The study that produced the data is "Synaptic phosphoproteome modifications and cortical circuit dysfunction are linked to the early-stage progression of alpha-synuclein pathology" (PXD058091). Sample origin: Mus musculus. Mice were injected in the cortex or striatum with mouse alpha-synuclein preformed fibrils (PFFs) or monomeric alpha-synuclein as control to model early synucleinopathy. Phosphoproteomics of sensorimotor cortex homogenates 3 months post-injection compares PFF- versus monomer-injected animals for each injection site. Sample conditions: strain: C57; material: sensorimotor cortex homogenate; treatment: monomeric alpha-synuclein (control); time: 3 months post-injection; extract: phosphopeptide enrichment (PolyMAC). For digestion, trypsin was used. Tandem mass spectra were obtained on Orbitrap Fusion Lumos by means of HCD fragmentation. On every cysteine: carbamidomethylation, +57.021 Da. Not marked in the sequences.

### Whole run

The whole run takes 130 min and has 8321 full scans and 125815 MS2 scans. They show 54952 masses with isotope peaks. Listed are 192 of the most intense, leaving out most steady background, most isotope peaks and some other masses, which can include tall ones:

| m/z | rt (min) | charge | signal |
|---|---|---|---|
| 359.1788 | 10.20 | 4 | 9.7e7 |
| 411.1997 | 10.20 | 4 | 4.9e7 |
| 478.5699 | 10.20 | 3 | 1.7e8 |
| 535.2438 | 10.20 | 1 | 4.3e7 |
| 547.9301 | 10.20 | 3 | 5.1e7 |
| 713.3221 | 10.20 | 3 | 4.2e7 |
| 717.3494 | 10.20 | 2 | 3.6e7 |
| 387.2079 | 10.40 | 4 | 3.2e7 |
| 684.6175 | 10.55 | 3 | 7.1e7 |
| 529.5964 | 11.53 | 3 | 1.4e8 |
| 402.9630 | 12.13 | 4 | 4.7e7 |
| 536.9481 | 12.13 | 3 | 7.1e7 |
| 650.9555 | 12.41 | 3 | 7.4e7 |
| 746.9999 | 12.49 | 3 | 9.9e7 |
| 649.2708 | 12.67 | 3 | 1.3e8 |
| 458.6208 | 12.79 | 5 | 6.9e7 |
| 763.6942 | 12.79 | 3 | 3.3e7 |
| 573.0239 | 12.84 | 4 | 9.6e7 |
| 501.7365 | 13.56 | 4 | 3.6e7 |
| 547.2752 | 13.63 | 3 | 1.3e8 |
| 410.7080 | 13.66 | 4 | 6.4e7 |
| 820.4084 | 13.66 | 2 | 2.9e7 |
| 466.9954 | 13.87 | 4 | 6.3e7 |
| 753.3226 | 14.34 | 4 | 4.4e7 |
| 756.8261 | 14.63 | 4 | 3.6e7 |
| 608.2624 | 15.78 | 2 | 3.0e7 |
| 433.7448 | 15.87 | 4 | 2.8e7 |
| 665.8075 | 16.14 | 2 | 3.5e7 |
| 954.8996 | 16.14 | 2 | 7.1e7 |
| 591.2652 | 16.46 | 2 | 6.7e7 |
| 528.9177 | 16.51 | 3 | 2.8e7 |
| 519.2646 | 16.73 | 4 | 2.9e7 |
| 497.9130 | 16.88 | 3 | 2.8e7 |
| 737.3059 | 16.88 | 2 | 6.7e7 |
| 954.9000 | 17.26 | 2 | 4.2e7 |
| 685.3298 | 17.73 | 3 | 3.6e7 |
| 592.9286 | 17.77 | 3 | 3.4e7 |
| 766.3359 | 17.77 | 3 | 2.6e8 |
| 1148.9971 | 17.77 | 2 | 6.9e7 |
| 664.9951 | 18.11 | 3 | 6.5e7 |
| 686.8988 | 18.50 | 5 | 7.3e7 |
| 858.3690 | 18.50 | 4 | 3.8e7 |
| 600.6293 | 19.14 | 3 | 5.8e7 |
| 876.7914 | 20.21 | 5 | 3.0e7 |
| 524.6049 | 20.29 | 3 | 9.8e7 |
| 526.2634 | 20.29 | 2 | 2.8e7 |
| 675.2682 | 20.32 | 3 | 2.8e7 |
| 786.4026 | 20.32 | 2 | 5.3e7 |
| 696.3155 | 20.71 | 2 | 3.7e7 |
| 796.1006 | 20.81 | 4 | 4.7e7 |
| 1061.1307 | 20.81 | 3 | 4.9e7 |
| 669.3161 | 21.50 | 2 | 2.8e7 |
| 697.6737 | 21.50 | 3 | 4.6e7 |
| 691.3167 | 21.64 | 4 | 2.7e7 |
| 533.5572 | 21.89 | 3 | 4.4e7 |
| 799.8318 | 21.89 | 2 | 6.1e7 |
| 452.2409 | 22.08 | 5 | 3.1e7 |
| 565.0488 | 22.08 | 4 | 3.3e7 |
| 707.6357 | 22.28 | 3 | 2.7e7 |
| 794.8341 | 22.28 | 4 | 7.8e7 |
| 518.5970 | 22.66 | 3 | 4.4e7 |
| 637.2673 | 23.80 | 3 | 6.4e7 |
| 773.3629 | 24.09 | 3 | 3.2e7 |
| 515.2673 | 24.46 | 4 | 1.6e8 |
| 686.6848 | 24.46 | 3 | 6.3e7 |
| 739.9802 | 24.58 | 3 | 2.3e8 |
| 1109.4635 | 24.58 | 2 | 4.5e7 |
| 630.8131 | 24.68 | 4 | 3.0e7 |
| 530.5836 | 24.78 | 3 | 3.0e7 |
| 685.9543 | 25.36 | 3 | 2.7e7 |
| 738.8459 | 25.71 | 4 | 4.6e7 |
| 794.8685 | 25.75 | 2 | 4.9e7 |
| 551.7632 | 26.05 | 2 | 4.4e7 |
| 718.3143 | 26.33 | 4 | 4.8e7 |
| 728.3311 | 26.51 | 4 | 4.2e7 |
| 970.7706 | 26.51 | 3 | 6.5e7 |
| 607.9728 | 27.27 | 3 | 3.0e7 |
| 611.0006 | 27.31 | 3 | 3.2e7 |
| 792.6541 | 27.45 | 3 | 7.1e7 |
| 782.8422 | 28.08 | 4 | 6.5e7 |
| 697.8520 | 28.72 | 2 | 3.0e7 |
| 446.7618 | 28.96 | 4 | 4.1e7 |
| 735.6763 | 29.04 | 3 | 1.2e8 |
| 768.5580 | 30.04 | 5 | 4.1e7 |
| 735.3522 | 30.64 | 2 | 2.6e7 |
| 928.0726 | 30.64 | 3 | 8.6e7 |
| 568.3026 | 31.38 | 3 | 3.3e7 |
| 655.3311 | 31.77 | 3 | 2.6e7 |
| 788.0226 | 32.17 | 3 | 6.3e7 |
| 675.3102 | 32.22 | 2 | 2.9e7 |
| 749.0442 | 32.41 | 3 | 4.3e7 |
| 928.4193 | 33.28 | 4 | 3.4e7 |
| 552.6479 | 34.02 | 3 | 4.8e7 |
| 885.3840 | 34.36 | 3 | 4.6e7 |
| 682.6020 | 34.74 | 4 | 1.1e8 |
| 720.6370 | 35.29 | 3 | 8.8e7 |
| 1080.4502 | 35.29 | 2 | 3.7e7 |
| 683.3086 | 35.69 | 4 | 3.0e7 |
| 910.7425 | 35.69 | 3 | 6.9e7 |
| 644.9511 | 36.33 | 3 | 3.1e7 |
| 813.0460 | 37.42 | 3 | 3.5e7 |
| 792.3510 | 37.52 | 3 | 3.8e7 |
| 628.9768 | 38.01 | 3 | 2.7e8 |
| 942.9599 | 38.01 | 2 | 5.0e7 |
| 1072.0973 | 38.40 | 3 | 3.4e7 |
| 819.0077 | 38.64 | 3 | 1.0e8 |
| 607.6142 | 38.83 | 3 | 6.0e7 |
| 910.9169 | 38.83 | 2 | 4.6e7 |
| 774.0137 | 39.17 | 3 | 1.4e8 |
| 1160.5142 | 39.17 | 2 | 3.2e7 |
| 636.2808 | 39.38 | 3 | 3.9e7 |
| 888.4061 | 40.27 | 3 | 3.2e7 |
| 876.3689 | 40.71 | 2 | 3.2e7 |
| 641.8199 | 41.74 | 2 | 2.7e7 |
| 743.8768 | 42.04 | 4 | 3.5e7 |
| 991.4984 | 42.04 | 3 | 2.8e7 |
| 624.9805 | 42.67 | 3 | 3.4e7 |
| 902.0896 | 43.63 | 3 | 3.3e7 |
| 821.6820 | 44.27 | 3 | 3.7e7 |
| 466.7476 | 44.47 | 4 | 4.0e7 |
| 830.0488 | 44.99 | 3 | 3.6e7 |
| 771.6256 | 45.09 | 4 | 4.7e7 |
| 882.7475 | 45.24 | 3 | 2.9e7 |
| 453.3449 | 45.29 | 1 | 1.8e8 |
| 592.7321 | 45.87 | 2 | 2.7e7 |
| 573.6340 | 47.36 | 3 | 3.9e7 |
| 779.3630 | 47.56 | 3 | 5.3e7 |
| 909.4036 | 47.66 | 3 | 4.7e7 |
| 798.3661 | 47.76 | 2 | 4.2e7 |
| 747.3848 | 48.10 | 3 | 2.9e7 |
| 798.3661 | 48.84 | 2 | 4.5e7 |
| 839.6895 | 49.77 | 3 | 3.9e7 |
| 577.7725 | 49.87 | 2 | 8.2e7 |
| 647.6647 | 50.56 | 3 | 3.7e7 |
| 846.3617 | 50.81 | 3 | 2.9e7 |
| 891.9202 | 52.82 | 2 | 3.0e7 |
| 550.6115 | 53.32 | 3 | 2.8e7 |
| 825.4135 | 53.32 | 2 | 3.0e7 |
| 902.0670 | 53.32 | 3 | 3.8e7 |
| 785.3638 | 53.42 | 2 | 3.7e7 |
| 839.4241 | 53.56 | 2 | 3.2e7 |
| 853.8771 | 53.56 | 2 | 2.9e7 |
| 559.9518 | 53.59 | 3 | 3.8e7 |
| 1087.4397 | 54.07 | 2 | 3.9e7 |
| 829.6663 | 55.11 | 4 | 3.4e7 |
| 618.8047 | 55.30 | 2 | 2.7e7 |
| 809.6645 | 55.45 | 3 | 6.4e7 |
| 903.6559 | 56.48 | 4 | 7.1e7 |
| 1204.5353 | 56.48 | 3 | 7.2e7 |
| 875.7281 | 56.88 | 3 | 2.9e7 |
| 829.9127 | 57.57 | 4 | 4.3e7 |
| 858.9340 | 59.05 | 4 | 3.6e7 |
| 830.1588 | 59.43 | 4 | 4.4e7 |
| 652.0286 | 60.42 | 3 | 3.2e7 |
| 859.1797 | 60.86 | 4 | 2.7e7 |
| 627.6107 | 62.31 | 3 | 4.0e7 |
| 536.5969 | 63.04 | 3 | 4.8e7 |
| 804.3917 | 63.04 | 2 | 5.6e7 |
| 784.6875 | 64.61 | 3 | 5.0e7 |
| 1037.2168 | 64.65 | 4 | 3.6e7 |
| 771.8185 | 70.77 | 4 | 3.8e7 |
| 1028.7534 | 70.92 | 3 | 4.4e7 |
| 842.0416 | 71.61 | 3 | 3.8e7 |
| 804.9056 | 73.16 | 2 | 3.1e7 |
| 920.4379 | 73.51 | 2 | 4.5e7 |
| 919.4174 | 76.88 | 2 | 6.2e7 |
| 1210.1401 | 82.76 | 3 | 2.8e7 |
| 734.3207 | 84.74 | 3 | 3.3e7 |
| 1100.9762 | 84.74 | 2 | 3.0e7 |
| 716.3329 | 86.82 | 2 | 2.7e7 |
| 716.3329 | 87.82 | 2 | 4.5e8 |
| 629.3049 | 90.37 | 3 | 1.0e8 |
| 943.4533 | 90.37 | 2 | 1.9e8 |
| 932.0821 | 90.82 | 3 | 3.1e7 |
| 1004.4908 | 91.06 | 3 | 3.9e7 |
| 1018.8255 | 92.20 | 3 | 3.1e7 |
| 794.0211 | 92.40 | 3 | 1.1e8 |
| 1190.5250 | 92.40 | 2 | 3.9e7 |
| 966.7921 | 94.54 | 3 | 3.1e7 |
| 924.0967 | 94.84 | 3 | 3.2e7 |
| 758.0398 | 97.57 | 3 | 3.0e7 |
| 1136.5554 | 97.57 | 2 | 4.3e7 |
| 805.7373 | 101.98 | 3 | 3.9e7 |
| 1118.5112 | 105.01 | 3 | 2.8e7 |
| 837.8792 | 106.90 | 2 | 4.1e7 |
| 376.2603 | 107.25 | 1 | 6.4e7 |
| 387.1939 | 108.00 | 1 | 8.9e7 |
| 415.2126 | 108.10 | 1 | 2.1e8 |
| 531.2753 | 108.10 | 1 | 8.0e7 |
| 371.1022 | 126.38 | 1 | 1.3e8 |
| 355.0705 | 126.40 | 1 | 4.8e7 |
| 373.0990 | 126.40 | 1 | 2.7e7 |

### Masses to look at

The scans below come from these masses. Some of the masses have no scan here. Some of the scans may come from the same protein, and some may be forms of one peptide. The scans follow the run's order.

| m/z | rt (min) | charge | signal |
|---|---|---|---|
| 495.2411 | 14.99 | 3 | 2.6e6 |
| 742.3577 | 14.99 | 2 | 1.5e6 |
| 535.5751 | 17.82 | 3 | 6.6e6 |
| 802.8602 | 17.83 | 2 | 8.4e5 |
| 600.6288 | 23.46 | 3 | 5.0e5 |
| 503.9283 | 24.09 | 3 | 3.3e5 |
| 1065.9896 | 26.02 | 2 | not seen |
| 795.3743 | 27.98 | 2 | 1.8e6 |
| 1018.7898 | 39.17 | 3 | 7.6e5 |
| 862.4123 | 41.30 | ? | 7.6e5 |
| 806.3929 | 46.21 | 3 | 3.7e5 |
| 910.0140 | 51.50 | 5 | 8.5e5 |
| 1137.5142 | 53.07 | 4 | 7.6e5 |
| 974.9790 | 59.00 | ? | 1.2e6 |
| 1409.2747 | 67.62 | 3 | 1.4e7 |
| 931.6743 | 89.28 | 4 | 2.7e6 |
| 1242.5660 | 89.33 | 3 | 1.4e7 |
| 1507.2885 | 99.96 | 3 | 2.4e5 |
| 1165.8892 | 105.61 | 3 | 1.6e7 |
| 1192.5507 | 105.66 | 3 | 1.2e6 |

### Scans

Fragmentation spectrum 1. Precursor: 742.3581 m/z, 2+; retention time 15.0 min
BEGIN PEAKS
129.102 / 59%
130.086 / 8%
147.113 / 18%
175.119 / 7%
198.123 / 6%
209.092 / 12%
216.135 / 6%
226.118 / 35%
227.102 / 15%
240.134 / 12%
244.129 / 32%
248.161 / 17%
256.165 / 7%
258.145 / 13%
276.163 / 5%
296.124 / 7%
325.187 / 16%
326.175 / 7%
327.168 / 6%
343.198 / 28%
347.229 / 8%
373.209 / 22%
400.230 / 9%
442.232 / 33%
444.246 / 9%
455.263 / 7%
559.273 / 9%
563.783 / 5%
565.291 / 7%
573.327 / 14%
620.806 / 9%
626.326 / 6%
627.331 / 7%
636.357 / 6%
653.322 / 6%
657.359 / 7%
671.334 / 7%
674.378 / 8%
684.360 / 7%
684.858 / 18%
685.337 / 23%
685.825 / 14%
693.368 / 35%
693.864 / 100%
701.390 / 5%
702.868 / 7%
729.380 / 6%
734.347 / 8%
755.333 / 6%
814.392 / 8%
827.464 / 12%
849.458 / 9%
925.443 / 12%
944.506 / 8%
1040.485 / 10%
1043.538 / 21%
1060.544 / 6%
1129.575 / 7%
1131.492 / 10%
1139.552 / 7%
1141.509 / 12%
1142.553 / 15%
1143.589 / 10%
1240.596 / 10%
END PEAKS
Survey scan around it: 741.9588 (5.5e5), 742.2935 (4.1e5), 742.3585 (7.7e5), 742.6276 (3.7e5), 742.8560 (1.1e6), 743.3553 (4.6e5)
ID: DKVTDGISKS(ph)PEK
Est. probability: 0.98
Also possible: none
Protein: Microtubule-associated protein 2 (Map2, P20357)
Labelled peaks: 129.102 -> y1-H2O | 130.086 -> y1-NH3 | 147.113 -> y1 | 216.135 -> a2 | 226.118 -> b2-H2O | 227.102 -> b2-NH3 | 244.129 -> b2 | 258.145 -> y2-H2O | 325.187 -> b3-H2O | 326.175 -> b3-NH3 | 343.198 -> b3 | 373.209 -> y3 | 442.232 -> y4-H3PO4 | 444.246 -> b4 | 559.273 -> b5 | 620.806 -> y11²⁺ | 657.359 -> y6-H3PO4 | 693.368 -> precursor-H3PO4²⁺ | 729.380 -> b7 | 755.333 -> y6 | 827.464 -> y8-H3PO4 | 925.443 -> y8 | 944.506 -> b9 | 1040.485 -> y9 | 1043.538 -> y10-H3PO4 | 1141.509 -> y10 | 1240.596 -> y11

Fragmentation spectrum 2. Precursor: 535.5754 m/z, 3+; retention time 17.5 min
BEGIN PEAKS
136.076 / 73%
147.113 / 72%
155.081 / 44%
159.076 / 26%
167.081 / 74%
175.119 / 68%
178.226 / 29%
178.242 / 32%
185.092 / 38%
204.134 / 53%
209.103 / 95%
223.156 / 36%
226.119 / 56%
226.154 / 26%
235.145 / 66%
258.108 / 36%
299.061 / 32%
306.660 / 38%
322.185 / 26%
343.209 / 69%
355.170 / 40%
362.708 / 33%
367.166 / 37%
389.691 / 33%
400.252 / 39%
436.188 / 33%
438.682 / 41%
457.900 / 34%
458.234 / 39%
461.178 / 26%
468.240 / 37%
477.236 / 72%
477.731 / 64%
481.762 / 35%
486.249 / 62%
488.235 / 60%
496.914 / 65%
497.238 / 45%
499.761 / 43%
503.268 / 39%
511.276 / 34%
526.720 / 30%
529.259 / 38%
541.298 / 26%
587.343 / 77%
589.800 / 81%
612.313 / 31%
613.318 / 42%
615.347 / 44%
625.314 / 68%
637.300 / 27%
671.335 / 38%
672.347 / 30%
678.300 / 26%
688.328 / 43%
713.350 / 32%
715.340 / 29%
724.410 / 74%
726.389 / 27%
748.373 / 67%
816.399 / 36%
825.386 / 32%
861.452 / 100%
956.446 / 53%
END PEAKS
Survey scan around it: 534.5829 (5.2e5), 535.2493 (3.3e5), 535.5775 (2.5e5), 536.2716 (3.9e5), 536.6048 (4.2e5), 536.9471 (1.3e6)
ID: S(ph)TSATDTHHVELAR
Est. probability: 0.65
Also possible: ST(ph)SATDTHHVELAR (0.25); STS(ph)ATDTHHVELAR (0.10)
Protein: Branched-chain alpha-ketoacid dehydrogenase kinase (Bckdk, O55028)
Labelled peaks for the first candidate: 175.119 -> y1 | 258.108 -> b3-H3PO4 | 362.708 -> y6²⁺ | 481.762 -> y8²⁺ | 587.343 -> y5 | 589.800 -> y10²⁺ | 625.314 -> y11²⁺ | 724.410 -> y6

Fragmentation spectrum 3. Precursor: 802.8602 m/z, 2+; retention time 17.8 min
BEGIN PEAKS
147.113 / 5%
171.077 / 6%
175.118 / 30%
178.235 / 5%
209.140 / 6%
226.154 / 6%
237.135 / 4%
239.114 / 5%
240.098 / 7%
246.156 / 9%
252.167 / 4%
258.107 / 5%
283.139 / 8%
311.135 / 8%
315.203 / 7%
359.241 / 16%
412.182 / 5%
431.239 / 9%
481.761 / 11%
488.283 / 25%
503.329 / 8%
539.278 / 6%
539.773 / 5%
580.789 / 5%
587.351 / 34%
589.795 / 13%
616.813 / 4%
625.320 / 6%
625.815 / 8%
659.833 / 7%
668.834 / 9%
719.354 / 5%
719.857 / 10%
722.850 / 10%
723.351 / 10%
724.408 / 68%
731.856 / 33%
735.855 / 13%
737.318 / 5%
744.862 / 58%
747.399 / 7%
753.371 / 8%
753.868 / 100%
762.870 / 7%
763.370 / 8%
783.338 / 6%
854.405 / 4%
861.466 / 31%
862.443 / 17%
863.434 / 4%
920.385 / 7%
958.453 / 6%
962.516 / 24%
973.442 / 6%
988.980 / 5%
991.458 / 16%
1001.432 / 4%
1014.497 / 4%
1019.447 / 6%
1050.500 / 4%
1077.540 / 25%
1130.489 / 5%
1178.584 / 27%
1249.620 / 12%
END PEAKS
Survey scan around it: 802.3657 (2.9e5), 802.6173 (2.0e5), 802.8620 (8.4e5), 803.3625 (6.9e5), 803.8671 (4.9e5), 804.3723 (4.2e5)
ID: S(ph)TSATDTHHVELAR
Est. probability: 0.80
Also possible: ST(ph)SATDTHHVELAR (0.10)
Protein: Branched-chain alpha-ketoacid dehydrogenase kinase (Bckdk, O55028)
Labelled peaks for the first candidate: 171.077 -> b2-H3PO4 | 175.118 -> y1 | 209.140 -> int. HV-CO | 237.135 -> int. HV | 239.114 -> int. TH | 246.156 -> y2 | 258.107 -> b3-H3PO4 | 359.241 -> y3 | 431.239 -> y7²⁺ | 481.761 -> y8²⁺ | 488.283 -> y4 | 539.278 -> y9²⁺ | 580.789 -> y10-H2O²⁺ | 587.351 -> y5 | 589.795 -> y10²⁺ | 625.320 -> y11²⁺ | 659.833 -> y12-H2O²⁺ | 668.834 -> y12²⁺ | 719.354 -> y13²⁺ | 724.408 -> y6 | 753.868 -> precursor-H3PO4²⁺ | 861.466 -> y7 | 920.385 -> b9-H3PO4 | 962.516 -> y8 | 1019.447 -> b10-H3PO4 | 1077.540 -> y9 | 1178.584 -> y10 | 1249.620 -> y11

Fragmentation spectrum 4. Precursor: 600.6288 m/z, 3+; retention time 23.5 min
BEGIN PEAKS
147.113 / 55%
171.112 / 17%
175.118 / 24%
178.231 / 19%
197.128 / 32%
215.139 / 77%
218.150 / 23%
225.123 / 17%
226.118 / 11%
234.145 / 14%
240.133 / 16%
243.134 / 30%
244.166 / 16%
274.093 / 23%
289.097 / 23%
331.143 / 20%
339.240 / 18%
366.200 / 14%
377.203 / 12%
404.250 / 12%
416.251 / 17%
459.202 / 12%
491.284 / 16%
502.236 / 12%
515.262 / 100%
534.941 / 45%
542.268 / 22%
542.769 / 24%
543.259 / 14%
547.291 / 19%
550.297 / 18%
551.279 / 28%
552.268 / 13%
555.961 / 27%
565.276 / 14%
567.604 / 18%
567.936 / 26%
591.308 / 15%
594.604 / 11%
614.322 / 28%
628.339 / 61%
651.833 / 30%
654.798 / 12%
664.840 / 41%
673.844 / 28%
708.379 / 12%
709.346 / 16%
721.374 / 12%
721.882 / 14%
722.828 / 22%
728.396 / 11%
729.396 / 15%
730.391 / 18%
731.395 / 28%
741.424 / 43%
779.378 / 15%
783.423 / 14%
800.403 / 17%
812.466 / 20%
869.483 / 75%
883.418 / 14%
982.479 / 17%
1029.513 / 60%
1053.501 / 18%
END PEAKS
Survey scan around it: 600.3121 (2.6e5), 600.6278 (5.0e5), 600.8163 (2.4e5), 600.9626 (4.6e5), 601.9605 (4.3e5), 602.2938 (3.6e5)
ID: ELITTKDTS(ph)PEKTEK
Est. probability: 0.75
Also possible: ELITTKDT(ph)SPEKTEK (0.05); ELITT(ph)KDTSPEKTEK (0.05)
Protein: Microtubule-associated protein 2 (Map2, P20357)
Labelled peaks for the first candidate: 147.113 -> y1 | 215.139 -> a2 | 225.123 -> b2-H2O | 243.134 -> b2 | 366.200 -> y6²⁺ | 377.203 -> y3 | 673.844 -> y12-H3PO4²⁺ | 722.828 -> y12²⁺ | 730.391 -> y13-H3PO4²⁺ | 731.395 -> y6 | 779.378 -> y13²⁺ | 783.423 -> b7-H2O
Probably co-isolated: GLCGAIHSSVAK, charge 2, m/z 600.31; its peaks: 171.112 -> b2 | 218.150 -> y2 | 331.143 -> b3 | 404.250 -> y4 | 459.202 -> b5 | 491.284 -> y5 | 628.339 -> y6 | 709.346 -> b7 | 741.424 -> y7 | 812.466 -> y8 | 869.483 -> y9 | 982.479 -> b10 | 1029.513 -> y10

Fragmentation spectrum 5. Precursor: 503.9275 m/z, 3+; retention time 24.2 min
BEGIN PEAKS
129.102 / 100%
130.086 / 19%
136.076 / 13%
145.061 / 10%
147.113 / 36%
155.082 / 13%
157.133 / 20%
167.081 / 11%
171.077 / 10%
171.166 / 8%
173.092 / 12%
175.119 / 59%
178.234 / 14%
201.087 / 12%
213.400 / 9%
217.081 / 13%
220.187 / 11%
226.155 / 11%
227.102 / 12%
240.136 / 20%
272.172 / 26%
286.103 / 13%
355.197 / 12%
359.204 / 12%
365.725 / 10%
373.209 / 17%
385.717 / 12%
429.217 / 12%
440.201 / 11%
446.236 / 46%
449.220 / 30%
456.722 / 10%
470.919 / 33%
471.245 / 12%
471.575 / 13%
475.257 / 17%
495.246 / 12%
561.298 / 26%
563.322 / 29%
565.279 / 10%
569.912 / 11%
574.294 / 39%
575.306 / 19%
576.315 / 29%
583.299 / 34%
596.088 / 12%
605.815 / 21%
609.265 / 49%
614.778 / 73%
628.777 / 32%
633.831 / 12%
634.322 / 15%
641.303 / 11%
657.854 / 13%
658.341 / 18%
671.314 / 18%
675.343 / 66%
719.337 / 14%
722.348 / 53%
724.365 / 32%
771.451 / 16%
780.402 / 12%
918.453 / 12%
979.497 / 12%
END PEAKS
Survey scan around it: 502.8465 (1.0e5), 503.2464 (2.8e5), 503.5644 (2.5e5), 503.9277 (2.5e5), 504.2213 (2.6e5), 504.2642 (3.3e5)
ID: VDHGAEIITQSPSR
Est. probability: 0.99
Also possible: none
Protein: Microtubule-associated protein 2 (Map2, P20357)
Labelled peaks: 175.119 -> y1 | 359.204 -> y3 | 446.236 -> y4 | 574.294 -> y5 | 609.265 -> b6 | 675.343 -> y6 | 722.348 -> b7

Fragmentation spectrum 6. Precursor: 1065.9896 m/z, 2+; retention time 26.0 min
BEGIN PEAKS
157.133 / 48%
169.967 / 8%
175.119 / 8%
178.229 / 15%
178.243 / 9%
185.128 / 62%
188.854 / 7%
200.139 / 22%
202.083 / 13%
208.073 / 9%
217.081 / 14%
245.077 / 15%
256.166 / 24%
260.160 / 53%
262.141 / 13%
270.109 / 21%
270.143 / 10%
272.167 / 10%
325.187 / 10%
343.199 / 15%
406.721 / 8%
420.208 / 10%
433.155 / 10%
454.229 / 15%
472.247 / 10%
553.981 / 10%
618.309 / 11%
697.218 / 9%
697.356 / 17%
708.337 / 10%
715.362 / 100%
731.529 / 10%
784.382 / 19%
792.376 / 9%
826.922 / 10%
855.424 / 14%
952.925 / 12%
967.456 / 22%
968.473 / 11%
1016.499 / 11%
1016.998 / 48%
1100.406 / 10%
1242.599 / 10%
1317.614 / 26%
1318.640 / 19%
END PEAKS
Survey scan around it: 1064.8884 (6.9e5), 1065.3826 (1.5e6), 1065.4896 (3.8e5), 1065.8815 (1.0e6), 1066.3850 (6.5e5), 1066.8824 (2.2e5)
ID: VKDEFTAEKEAS(ph)PPTSADK at M+1
Est. probability: 0.90
Also possible: none
Protein: Microtubule-associated protein 2 (Map2, P20357)
Labelled peaks: 262.141 -> y2 | 325.187 -> b3-H2O | 343.199 -> b3 | 420.208 -> y4 | 454.229 -> b4-H2O | 472.247 -> b4 | 618.309 -> y6 | 697.356 -> y7-H2O | 715.362 -> y7 | 784.382 -> y8-H3PO4 | 855.424 -> y9-H3PO4 | 1016.499 -> precursor-H3PO4²⁺ | 1016.998 -> precursor-H3PO4²⁺+i | 1317.614 -> b12-H3PO4

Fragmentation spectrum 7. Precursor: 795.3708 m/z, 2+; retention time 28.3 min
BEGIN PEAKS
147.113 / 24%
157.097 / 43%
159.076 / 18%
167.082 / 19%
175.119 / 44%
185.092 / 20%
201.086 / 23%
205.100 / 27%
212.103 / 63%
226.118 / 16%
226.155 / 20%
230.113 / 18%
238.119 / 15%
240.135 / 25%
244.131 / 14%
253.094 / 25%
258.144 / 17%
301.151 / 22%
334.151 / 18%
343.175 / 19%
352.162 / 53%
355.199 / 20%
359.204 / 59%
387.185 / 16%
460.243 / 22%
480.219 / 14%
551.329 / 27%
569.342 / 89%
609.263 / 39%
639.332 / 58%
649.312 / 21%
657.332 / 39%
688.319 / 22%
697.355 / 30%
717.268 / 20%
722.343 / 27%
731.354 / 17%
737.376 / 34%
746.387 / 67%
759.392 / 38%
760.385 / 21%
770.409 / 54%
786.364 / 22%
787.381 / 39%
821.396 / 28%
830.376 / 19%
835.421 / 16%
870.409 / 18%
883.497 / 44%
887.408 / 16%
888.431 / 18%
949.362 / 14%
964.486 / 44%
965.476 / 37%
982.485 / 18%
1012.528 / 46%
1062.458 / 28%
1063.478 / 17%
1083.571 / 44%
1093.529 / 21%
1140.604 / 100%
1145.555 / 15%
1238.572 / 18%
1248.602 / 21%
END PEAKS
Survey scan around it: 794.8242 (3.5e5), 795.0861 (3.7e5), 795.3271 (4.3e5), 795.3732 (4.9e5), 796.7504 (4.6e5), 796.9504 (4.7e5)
Against scan 5, this peptide measures about 79.97 Da heavier. Recurring here: that scan's b6, b7, y1 and y3.
ID: VDHGAEIITQS(ph)PSR
Est. probability: 0.90
Also possible: VDHGAEIIT(ph)QSPSR (0.05)
Protein: Microtubule-associated protein 2 (Map2, P20357)
Labelled peaks for the first candidate: 157.097 -> int. PS-CO | 167.082 -> int. PS-H2O | 175.119 -> y1 | 185.092 -> int. PS | 201.086 -> int. AE | 212.103 -> int. TQ-H2O | 230.113 -> int. TQ | 253.094 -> int. DH | 334.151 -> b3-H2O | 352.162 -> b3 | 359.204 -> y3 | 480.219 -> b5 | 609.263 -> b6 | 639.332 -> y12-H3PO4²⁺ | 657.332 -> y6-H3PO4 | 688.319 -> y12²⁺ | 722.343 -> b7 | 746.387 -> precursor-H3PO4²⁺ | 770.409 -> y7-H3PO4 | 786.364 -> precursor-H2O²⁺ | 835.421 -> b8 | 883.497 -> y8-H3PO4 | 1012.528 -> y9-H3PO4 | 1083.571 -> y10-H3PO4 | 1140.604 -> y11-H3PO4 | 1238.572 -> y11

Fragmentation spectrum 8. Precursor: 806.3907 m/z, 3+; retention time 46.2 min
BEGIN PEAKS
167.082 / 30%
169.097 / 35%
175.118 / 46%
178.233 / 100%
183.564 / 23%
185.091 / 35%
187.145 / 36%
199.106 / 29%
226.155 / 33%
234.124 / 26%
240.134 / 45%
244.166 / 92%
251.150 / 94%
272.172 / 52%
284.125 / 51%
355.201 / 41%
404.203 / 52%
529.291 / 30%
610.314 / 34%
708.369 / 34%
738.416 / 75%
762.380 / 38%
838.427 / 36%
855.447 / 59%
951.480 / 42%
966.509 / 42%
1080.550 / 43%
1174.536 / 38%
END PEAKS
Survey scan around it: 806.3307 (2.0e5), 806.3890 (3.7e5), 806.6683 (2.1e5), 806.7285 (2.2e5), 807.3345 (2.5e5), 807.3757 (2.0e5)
ID: no confident match

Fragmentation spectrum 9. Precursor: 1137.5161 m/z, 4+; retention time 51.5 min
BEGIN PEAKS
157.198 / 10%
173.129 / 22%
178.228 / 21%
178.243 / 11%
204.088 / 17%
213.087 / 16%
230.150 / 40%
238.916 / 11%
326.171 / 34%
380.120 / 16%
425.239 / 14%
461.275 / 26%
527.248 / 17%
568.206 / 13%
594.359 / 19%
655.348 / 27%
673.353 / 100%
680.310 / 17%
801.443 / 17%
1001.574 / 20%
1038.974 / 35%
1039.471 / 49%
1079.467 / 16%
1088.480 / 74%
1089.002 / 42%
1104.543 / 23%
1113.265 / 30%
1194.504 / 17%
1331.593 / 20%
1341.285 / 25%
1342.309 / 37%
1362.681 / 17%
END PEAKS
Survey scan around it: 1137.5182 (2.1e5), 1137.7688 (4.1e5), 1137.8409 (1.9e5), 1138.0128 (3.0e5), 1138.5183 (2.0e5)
ID: no confident match

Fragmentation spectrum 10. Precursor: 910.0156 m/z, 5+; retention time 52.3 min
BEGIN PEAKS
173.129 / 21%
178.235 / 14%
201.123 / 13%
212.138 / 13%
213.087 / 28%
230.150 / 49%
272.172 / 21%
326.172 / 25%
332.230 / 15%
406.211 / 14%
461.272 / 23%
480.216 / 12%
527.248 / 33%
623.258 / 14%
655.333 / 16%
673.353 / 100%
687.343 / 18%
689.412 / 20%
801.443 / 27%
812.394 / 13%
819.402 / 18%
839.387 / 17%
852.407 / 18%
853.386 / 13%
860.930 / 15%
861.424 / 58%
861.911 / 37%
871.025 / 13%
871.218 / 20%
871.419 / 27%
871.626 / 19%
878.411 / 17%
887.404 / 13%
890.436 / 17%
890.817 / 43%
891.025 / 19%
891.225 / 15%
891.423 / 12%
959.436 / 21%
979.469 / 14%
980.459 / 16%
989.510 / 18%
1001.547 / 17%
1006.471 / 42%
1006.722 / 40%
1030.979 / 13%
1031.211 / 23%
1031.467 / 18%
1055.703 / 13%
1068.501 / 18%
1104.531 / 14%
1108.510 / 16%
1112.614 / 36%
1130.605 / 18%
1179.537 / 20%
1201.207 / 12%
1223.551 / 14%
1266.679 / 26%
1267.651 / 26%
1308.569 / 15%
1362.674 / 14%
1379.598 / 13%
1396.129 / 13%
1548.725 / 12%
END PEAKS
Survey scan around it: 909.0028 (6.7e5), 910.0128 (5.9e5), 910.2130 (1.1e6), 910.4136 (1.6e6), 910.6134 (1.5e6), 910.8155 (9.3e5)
ID: VTKPDLVHQEAVDKEES(ph)YES(ph)SGEHESLTMESLKPDEGKK
Est. probability: 0.05
Also possible: VTKPDLVHQEAVDKEES(ph)YESSGEHES(ph)LTMESLKPDEGKK (0.05); VTKPDLVHQEAVDKEES(ph)YESS(ph)GEHESLTMESLKPDEGKK (0.05); VTKPDLVHQEAVDKEESYES(ph)SGEHES(ph)LTMESLKPDEGKK (0.05)
Protein: Microtubule-associated protein 2 (Map2, P20357), if the peptide is right
Labelled peaks for the first candidate: 173.129 -> a2 | 201.123 -> b2 | 326.172 -> int. PDL | 332.230 -> y3 | 461.272 -> y4 | 527.248 -> int. PDEGK | 655.333 -> y6-H2O | 673.353 -> y6 | 801.443 -> y7 | 979.469 -> y17²⁺ | 1001.547 -> y9 | 1112.614 -> y10-H2O | 1130.605 -> y10 | 1362.674 -> y12

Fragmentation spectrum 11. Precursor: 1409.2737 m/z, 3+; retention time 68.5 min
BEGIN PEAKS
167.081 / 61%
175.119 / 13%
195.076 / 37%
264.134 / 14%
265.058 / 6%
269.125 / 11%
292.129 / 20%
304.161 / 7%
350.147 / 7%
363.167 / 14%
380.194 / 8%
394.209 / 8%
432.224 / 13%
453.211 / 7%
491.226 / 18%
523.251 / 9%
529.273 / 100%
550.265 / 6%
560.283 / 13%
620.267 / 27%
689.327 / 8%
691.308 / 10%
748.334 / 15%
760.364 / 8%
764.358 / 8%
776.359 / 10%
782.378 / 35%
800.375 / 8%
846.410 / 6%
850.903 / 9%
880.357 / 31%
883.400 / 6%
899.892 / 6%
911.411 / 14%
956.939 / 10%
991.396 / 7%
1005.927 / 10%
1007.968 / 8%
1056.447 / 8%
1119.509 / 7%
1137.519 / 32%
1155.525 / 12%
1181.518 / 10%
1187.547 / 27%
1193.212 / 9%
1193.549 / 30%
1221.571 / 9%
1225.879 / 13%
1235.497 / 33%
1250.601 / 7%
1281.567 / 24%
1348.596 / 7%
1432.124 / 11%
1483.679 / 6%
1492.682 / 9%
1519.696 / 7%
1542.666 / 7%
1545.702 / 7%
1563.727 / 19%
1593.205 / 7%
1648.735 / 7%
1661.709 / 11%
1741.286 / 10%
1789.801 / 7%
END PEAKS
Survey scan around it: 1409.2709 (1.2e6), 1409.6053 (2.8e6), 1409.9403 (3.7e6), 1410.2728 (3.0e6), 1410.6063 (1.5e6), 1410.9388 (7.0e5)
ID: ASQPS(ph)PPAQEAGYSTLAQSYTPDHPSELPEEPSS(ph)PQER
Est. probability: 0.50
Also possible: ASQPS(ph)PPAQEAGYSTLAQSYTPDHPSELPEEPS(ph)SPQER (0.20); AS(ph)QPSPPAQEAGYSTLAQSYTPDHPSELPEEPSS(ph)PQER (0.10)
Protein: Microtubule-associated protein 2 (Map2, P20357)
Labelled peaks for the first candidate: 175.119 -> y1 | 265.058 -> int. PS(ph) | 269.125 -> b3-H2O | 292.129 -> int. AGY | 304.161 -> y2 | 350.147 -> int. PDH | 394.209 -> int. PPAQ | 432.224 -> y3 | 453.211 -> b5-H3PO4 | 523.251 -> int. PPAQE | 529.273 -> y4 | 550.265 -> b6-H3PO4 | 782.378 -> y7-H3PO4 | 846.410 -> b9-H3PO4 | 850.903 -> y15-H3PO4²⁺ | 880.357 -> y7 | 899.892 -> y15²⁺ | 911.411 -> y8-H3PO4 | 956.939 -> y17-H3PO4²⁺ | 991.396 -> y8-H2O | 1005.927 -> y17²⁺ | 1056.447 -> y18²⁺ | 1137.519 -> y10-H3PO4 | 1181.518 -> y20²⁺ | 1235.497 -> y10 | 1250.601 -> y11-H3PO4 | 1348.596 -> y11 | 1492.682 -> y27-H3PO4²⁺ | 1563.727 -> y14-H3PO4 | 1661.709 -> y14 | 1741.286 -> y31²⁺ | 1789.801 -> y32²⁺

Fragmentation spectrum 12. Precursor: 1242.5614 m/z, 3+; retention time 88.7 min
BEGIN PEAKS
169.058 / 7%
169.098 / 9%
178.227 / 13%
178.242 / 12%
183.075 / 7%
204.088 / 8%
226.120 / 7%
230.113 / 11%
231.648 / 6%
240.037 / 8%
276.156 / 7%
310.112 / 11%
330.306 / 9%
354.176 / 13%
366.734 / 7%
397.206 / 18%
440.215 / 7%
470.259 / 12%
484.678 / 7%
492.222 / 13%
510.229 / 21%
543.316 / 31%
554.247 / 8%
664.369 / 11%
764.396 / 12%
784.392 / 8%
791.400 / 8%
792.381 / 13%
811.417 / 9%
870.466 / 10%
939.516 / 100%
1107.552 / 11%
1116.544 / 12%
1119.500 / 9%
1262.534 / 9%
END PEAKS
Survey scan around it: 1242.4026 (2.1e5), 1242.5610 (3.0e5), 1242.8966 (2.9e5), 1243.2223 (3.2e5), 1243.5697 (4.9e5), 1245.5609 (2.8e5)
ID: GHDLSPLASDILTNTSGS(ph)MDEGDDYLPPTTPAVEK at M+2
Est. probability: 0.10
Also possible: GHDLSPLASDILTNTS(ph)GSMDEGDDYLPPTTPAVEK at M+2 (0.10); GHDLSPLAS(ph)DILTNTSGSMDEGDDYLPPTTPAVEK at M+2 (0.10); GHDLSPLASDILTNTSGSMDEGDDY(ph)LPPTTPAVEK at M+2 (0.05)
Protein: Microtubule-associated protein 2 (Map2, P20357), if the peptide is right
Labelled peaks for the first candidate: 169.098 -> int. PA | 276.156 -> y2 | 310.112 -> b3 | 397.206 -> int. PPTT | 470.259 -> y9²⁺ | 492.222 -> b5-H2O | 510.229 -> b5 | 543.316 -> y5 | 791.400 -> b8 | 939.516 -> y9

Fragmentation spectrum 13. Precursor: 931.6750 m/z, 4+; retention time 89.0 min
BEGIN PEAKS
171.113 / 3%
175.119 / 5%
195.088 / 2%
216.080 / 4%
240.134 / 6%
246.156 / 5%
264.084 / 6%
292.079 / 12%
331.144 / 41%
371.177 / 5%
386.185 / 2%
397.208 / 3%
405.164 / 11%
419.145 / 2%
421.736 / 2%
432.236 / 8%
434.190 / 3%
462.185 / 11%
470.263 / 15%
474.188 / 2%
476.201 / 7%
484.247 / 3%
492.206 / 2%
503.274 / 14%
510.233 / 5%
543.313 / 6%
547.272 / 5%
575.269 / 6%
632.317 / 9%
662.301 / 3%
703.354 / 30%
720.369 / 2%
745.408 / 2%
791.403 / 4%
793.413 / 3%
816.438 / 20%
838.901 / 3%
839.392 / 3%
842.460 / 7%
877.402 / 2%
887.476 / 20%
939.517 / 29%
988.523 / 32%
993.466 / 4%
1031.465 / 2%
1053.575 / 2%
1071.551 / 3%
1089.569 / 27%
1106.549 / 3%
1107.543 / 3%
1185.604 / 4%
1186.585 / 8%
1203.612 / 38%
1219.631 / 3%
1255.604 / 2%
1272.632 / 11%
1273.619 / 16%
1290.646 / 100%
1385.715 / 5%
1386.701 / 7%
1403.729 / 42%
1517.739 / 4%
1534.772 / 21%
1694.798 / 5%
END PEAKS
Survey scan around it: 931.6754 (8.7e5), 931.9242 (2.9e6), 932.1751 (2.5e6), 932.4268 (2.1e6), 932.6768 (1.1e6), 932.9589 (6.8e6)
ID: GHDLSPLASDILTNTSGSMDEGDDY(ph)LPPTTPAVEK
Est. probability: 0.65
Also possible: GHDLSPLASDILT(ph)NTSGSMDEGDDYLPPTTPAVEK (0.05); GHDLSPLASDILTNTSGS(ph)MDEGDDYLPPTTPAVEK (0.05); GHDLSPLASDILTNTS(ph)GSMDEGDDYLPPTTPAVEK (0.05)
Protein: Microtubule-associated protein 2 (Map2, P20357)
Labelled peaks for the first candidate: 195.088 -> b2 | 421.736 -> y8²⁺ | 470.263 -> y9²⁺ | 510.233 -> b5 | 543.313 -> y5 | 720.369 -> b7 | 745.408 -> y7 | 791.403 -> b8 | 842.460 -> y8 | 939.517 -> y9 | 993.466 -> b10 | 1106.549 -> b11 | 1107.543 -> b11+i | 1219.631 -> b12

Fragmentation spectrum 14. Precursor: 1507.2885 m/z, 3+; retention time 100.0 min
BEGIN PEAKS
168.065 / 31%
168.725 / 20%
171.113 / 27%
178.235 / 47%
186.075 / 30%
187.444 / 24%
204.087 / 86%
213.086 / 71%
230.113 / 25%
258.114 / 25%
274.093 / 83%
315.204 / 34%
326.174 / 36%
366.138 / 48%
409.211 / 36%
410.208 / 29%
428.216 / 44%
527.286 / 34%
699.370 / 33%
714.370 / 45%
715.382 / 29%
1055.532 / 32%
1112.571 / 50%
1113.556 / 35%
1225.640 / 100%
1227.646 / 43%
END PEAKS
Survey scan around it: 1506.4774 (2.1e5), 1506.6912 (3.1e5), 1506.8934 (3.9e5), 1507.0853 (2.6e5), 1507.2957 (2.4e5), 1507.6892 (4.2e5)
ID: no peptide assigned

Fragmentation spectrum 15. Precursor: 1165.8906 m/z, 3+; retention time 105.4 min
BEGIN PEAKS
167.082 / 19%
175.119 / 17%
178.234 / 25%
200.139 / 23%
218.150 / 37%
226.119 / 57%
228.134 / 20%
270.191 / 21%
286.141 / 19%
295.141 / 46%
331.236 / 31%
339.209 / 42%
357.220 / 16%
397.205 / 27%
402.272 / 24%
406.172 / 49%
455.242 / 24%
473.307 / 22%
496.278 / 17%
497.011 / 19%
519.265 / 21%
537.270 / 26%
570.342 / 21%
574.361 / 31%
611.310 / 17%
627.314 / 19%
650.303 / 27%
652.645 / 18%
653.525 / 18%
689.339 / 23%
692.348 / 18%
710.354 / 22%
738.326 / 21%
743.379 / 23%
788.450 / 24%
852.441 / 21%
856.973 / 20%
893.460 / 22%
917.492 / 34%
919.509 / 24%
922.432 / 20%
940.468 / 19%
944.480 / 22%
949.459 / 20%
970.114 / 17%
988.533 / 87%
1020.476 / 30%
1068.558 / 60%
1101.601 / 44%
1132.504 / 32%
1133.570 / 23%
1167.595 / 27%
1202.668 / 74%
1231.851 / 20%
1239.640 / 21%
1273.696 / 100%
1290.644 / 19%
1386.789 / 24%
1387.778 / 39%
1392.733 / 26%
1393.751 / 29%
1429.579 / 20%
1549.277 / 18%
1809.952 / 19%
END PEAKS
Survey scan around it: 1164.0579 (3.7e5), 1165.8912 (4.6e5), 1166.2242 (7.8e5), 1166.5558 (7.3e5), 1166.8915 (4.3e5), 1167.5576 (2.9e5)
ID: RLS(ph)NVSSSGS(ph)INLLES(ph)PQLATLAEDVTAALAK
Est. probability: 0.15
Also possible: RLSNVS(ph)SSGS(ph)INLLES(ph)PQLATLAEDVTAALAK (0.10); RLS(ph)NVSSS(ph)GSINLLES(ph)PQLATLAEDVTAALAK (0.10); RLS(ph)NVS(ph)SSGSINLLES(ph)PQLATLAEDVTAALAK (0.10)
Protein: Microtubule-associated protein 2 (Map2, P20357), if the peptide is right
Labelled peaks for the first candidate: 200.139 -> y2-H2O | 218.150 -> y2 | 270.191 -> b2 | 331.236 -> y3 | 339.209 -> b3-H3PO4 | 402.272 -> y4 | 473.307 -> y5 | 574.361 -> y6 | 650.303 -> b5 | 689.339 -> b13-H3PO4²⁺ | 738.326 -> b13²⁺ | 788.450 -> y8 | 917.492 -> y9 | 988.533 -> y10 | 1101.601 -> y11 | 1202.668 -> y12 | 1273.696 -> y13 | 1386.789 -> y14 | 1809.952 -> y18-H3PO4

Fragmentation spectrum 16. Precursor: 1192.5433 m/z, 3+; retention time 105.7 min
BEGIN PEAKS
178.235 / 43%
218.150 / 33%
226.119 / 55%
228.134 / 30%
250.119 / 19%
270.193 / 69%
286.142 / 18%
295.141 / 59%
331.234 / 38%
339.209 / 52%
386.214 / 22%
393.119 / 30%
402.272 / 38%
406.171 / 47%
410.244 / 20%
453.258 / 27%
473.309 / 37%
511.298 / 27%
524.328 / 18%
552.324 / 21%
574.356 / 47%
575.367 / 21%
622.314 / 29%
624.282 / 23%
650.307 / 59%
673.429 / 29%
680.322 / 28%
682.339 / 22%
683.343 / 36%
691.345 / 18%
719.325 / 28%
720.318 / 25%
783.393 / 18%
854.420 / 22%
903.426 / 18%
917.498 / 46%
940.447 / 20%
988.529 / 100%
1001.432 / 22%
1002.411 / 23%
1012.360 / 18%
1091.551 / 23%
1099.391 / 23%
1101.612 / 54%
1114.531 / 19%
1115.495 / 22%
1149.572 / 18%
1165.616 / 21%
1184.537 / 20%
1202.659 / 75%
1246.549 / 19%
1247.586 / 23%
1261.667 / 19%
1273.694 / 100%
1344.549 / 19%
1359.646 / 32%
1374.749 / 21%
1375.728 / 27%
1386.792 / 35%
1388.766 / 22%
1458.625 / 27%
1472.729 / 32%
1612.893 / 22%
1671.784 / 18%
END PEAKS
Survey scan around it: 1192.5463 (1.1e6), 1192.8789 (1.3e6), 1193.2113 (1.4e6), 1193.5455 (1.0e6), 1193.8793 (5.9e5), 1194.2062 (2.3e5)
ID: RLS(ph)NVS(ph)SSGS(ph)INLLES(ph)PQLATLAEDVTAALAK
Est. probability: 0.30
Also possible: RLS(ph)NVS(ph)S(ph)SGSINLLES(ph)PQLATLAEDVTAALAK (0.20); RLS(ph)NVS(ph)SS(ph)GSINLLES(ph)PQLATLAEDVTAALAK (0.15); RLS(ph)NVSSS(ph)GS(ph)INLLES(ph)PQLATLAEDVTAALAK (0.10)
Protein: Microtubule-associated protein 2 (Map2, P20357), if the peptide is right
Labelled peaks for the first candidate: 218.150 -> y2 | 226.119 -> int. PQ | 228.134 -> int. IN | 270.193 -> b2 | 331.234 -> y3 | 339.209 -> b3-H3PO4 | 386.214 -> y8-NH3²⁺ | 393.119 -> int. S(ph)PQ | 402.272 -> y4 | 410.244 -> int. PQLA | 453.258 -> b4-H3PO4 | 473.309 -> y5 | 552.324 -> b5-H3PO4 | 574.356 -> y6 | 650.307 -> b5 | 673.429 -> y7 | 719.325 -> b6-H3PO4 | 917.498 -> y9 | 988.529 -> y10 | 1101.612 -> y11 | 1202.659 -> y12 | 1273.694 -> y13 | 1344.549 -> b12-H3PO4 | 1386.792 -> y14

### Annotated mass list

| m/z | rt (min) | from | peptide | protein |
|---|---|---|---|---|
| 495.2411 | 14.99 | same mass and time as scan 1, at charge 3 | DKVTDGISKS(ph)PEK | Map2 |
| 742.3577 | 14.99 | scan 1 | DKVTDGISKS(ph)PEK | Map2 |
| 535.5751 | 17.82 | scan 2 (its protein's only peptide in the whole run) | S(ph)TSATDTHHVELAR (site uncertain) | Bckdk (rests on one peptide) |
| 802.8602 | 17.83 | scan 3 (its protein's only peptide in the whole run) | S(ph)TSATDTHHVELAR (site uncertain) | Bckdk (rests on one peptide) |
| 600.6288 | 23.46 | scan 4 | ELITTKDTS(ph)PEKTEK (site uncertain) | Map2 |
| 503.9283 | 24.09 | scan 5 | VDHGAEIITQSPSR | Map2 |
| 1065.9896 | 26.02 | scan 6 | VKDEFTAEKEAS(ph)PPTSADK at M+1 | Map2 |
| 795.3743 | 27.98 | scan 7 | VDHGAEIITQS(ph)PSR (site uncertain) | Map2 |
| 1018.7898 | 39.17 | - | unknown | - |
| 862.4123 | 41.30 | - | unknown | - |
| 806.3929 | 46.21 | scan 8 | unknown | - |
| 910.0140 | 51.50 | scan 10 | VTKPDLVHQEAVDKEES(ph)YES(ph)SGEHESLTMESLKPDEGKK (only a guess) | Map2, if the peptide is right |
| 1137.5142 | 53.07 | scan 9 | unknown | - |
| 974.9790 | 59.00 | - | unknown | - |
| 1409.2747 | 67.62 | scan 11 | ASQPS(ph)PPAQEAGYSTLAQSYTPDHPSELPEEPSS(ph)PQER (site uncertain) | Map2 |
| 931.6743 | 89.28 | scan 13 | GHDLSPLASDILTNTSGSMDEGDDY(ph)LPPTTPAVEK (site uncertain) | Map2 |
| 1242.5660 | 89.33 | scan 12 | GHDLSPLASDILTNTSGS(ph)MDEGDDYLPPTTPAVEK at M+2 (only a guess) | Map2, if the peptide is right |
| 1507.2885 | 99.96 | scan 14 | unknown | - |
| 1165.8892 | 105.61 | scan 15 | RLS(ph)NVSSSGS(ph)INLLES(ph)PQLATLAEDVTAALAK (only a guess) | Map2, if the peptide is right |
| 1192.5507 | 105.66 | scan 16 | RLS(ph)NVS(ph)SSGS(ph)INLLES(ph)PQLATLAEDVTAALAK (only a guess) | Map2, if the peptide is right |

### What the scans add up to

- Scans 1, 4, 5, 6, 7, 11 and 13: 6 peptides of Microtubule-associated protein 2 (Map2, P20357). These scans cover residues 622-659, 722-756, 927-945, 1005-1019, 1530-1542 and 1773-1786 of its 1828 residues. Scans 10, 12, 15 and 16 may belong here too.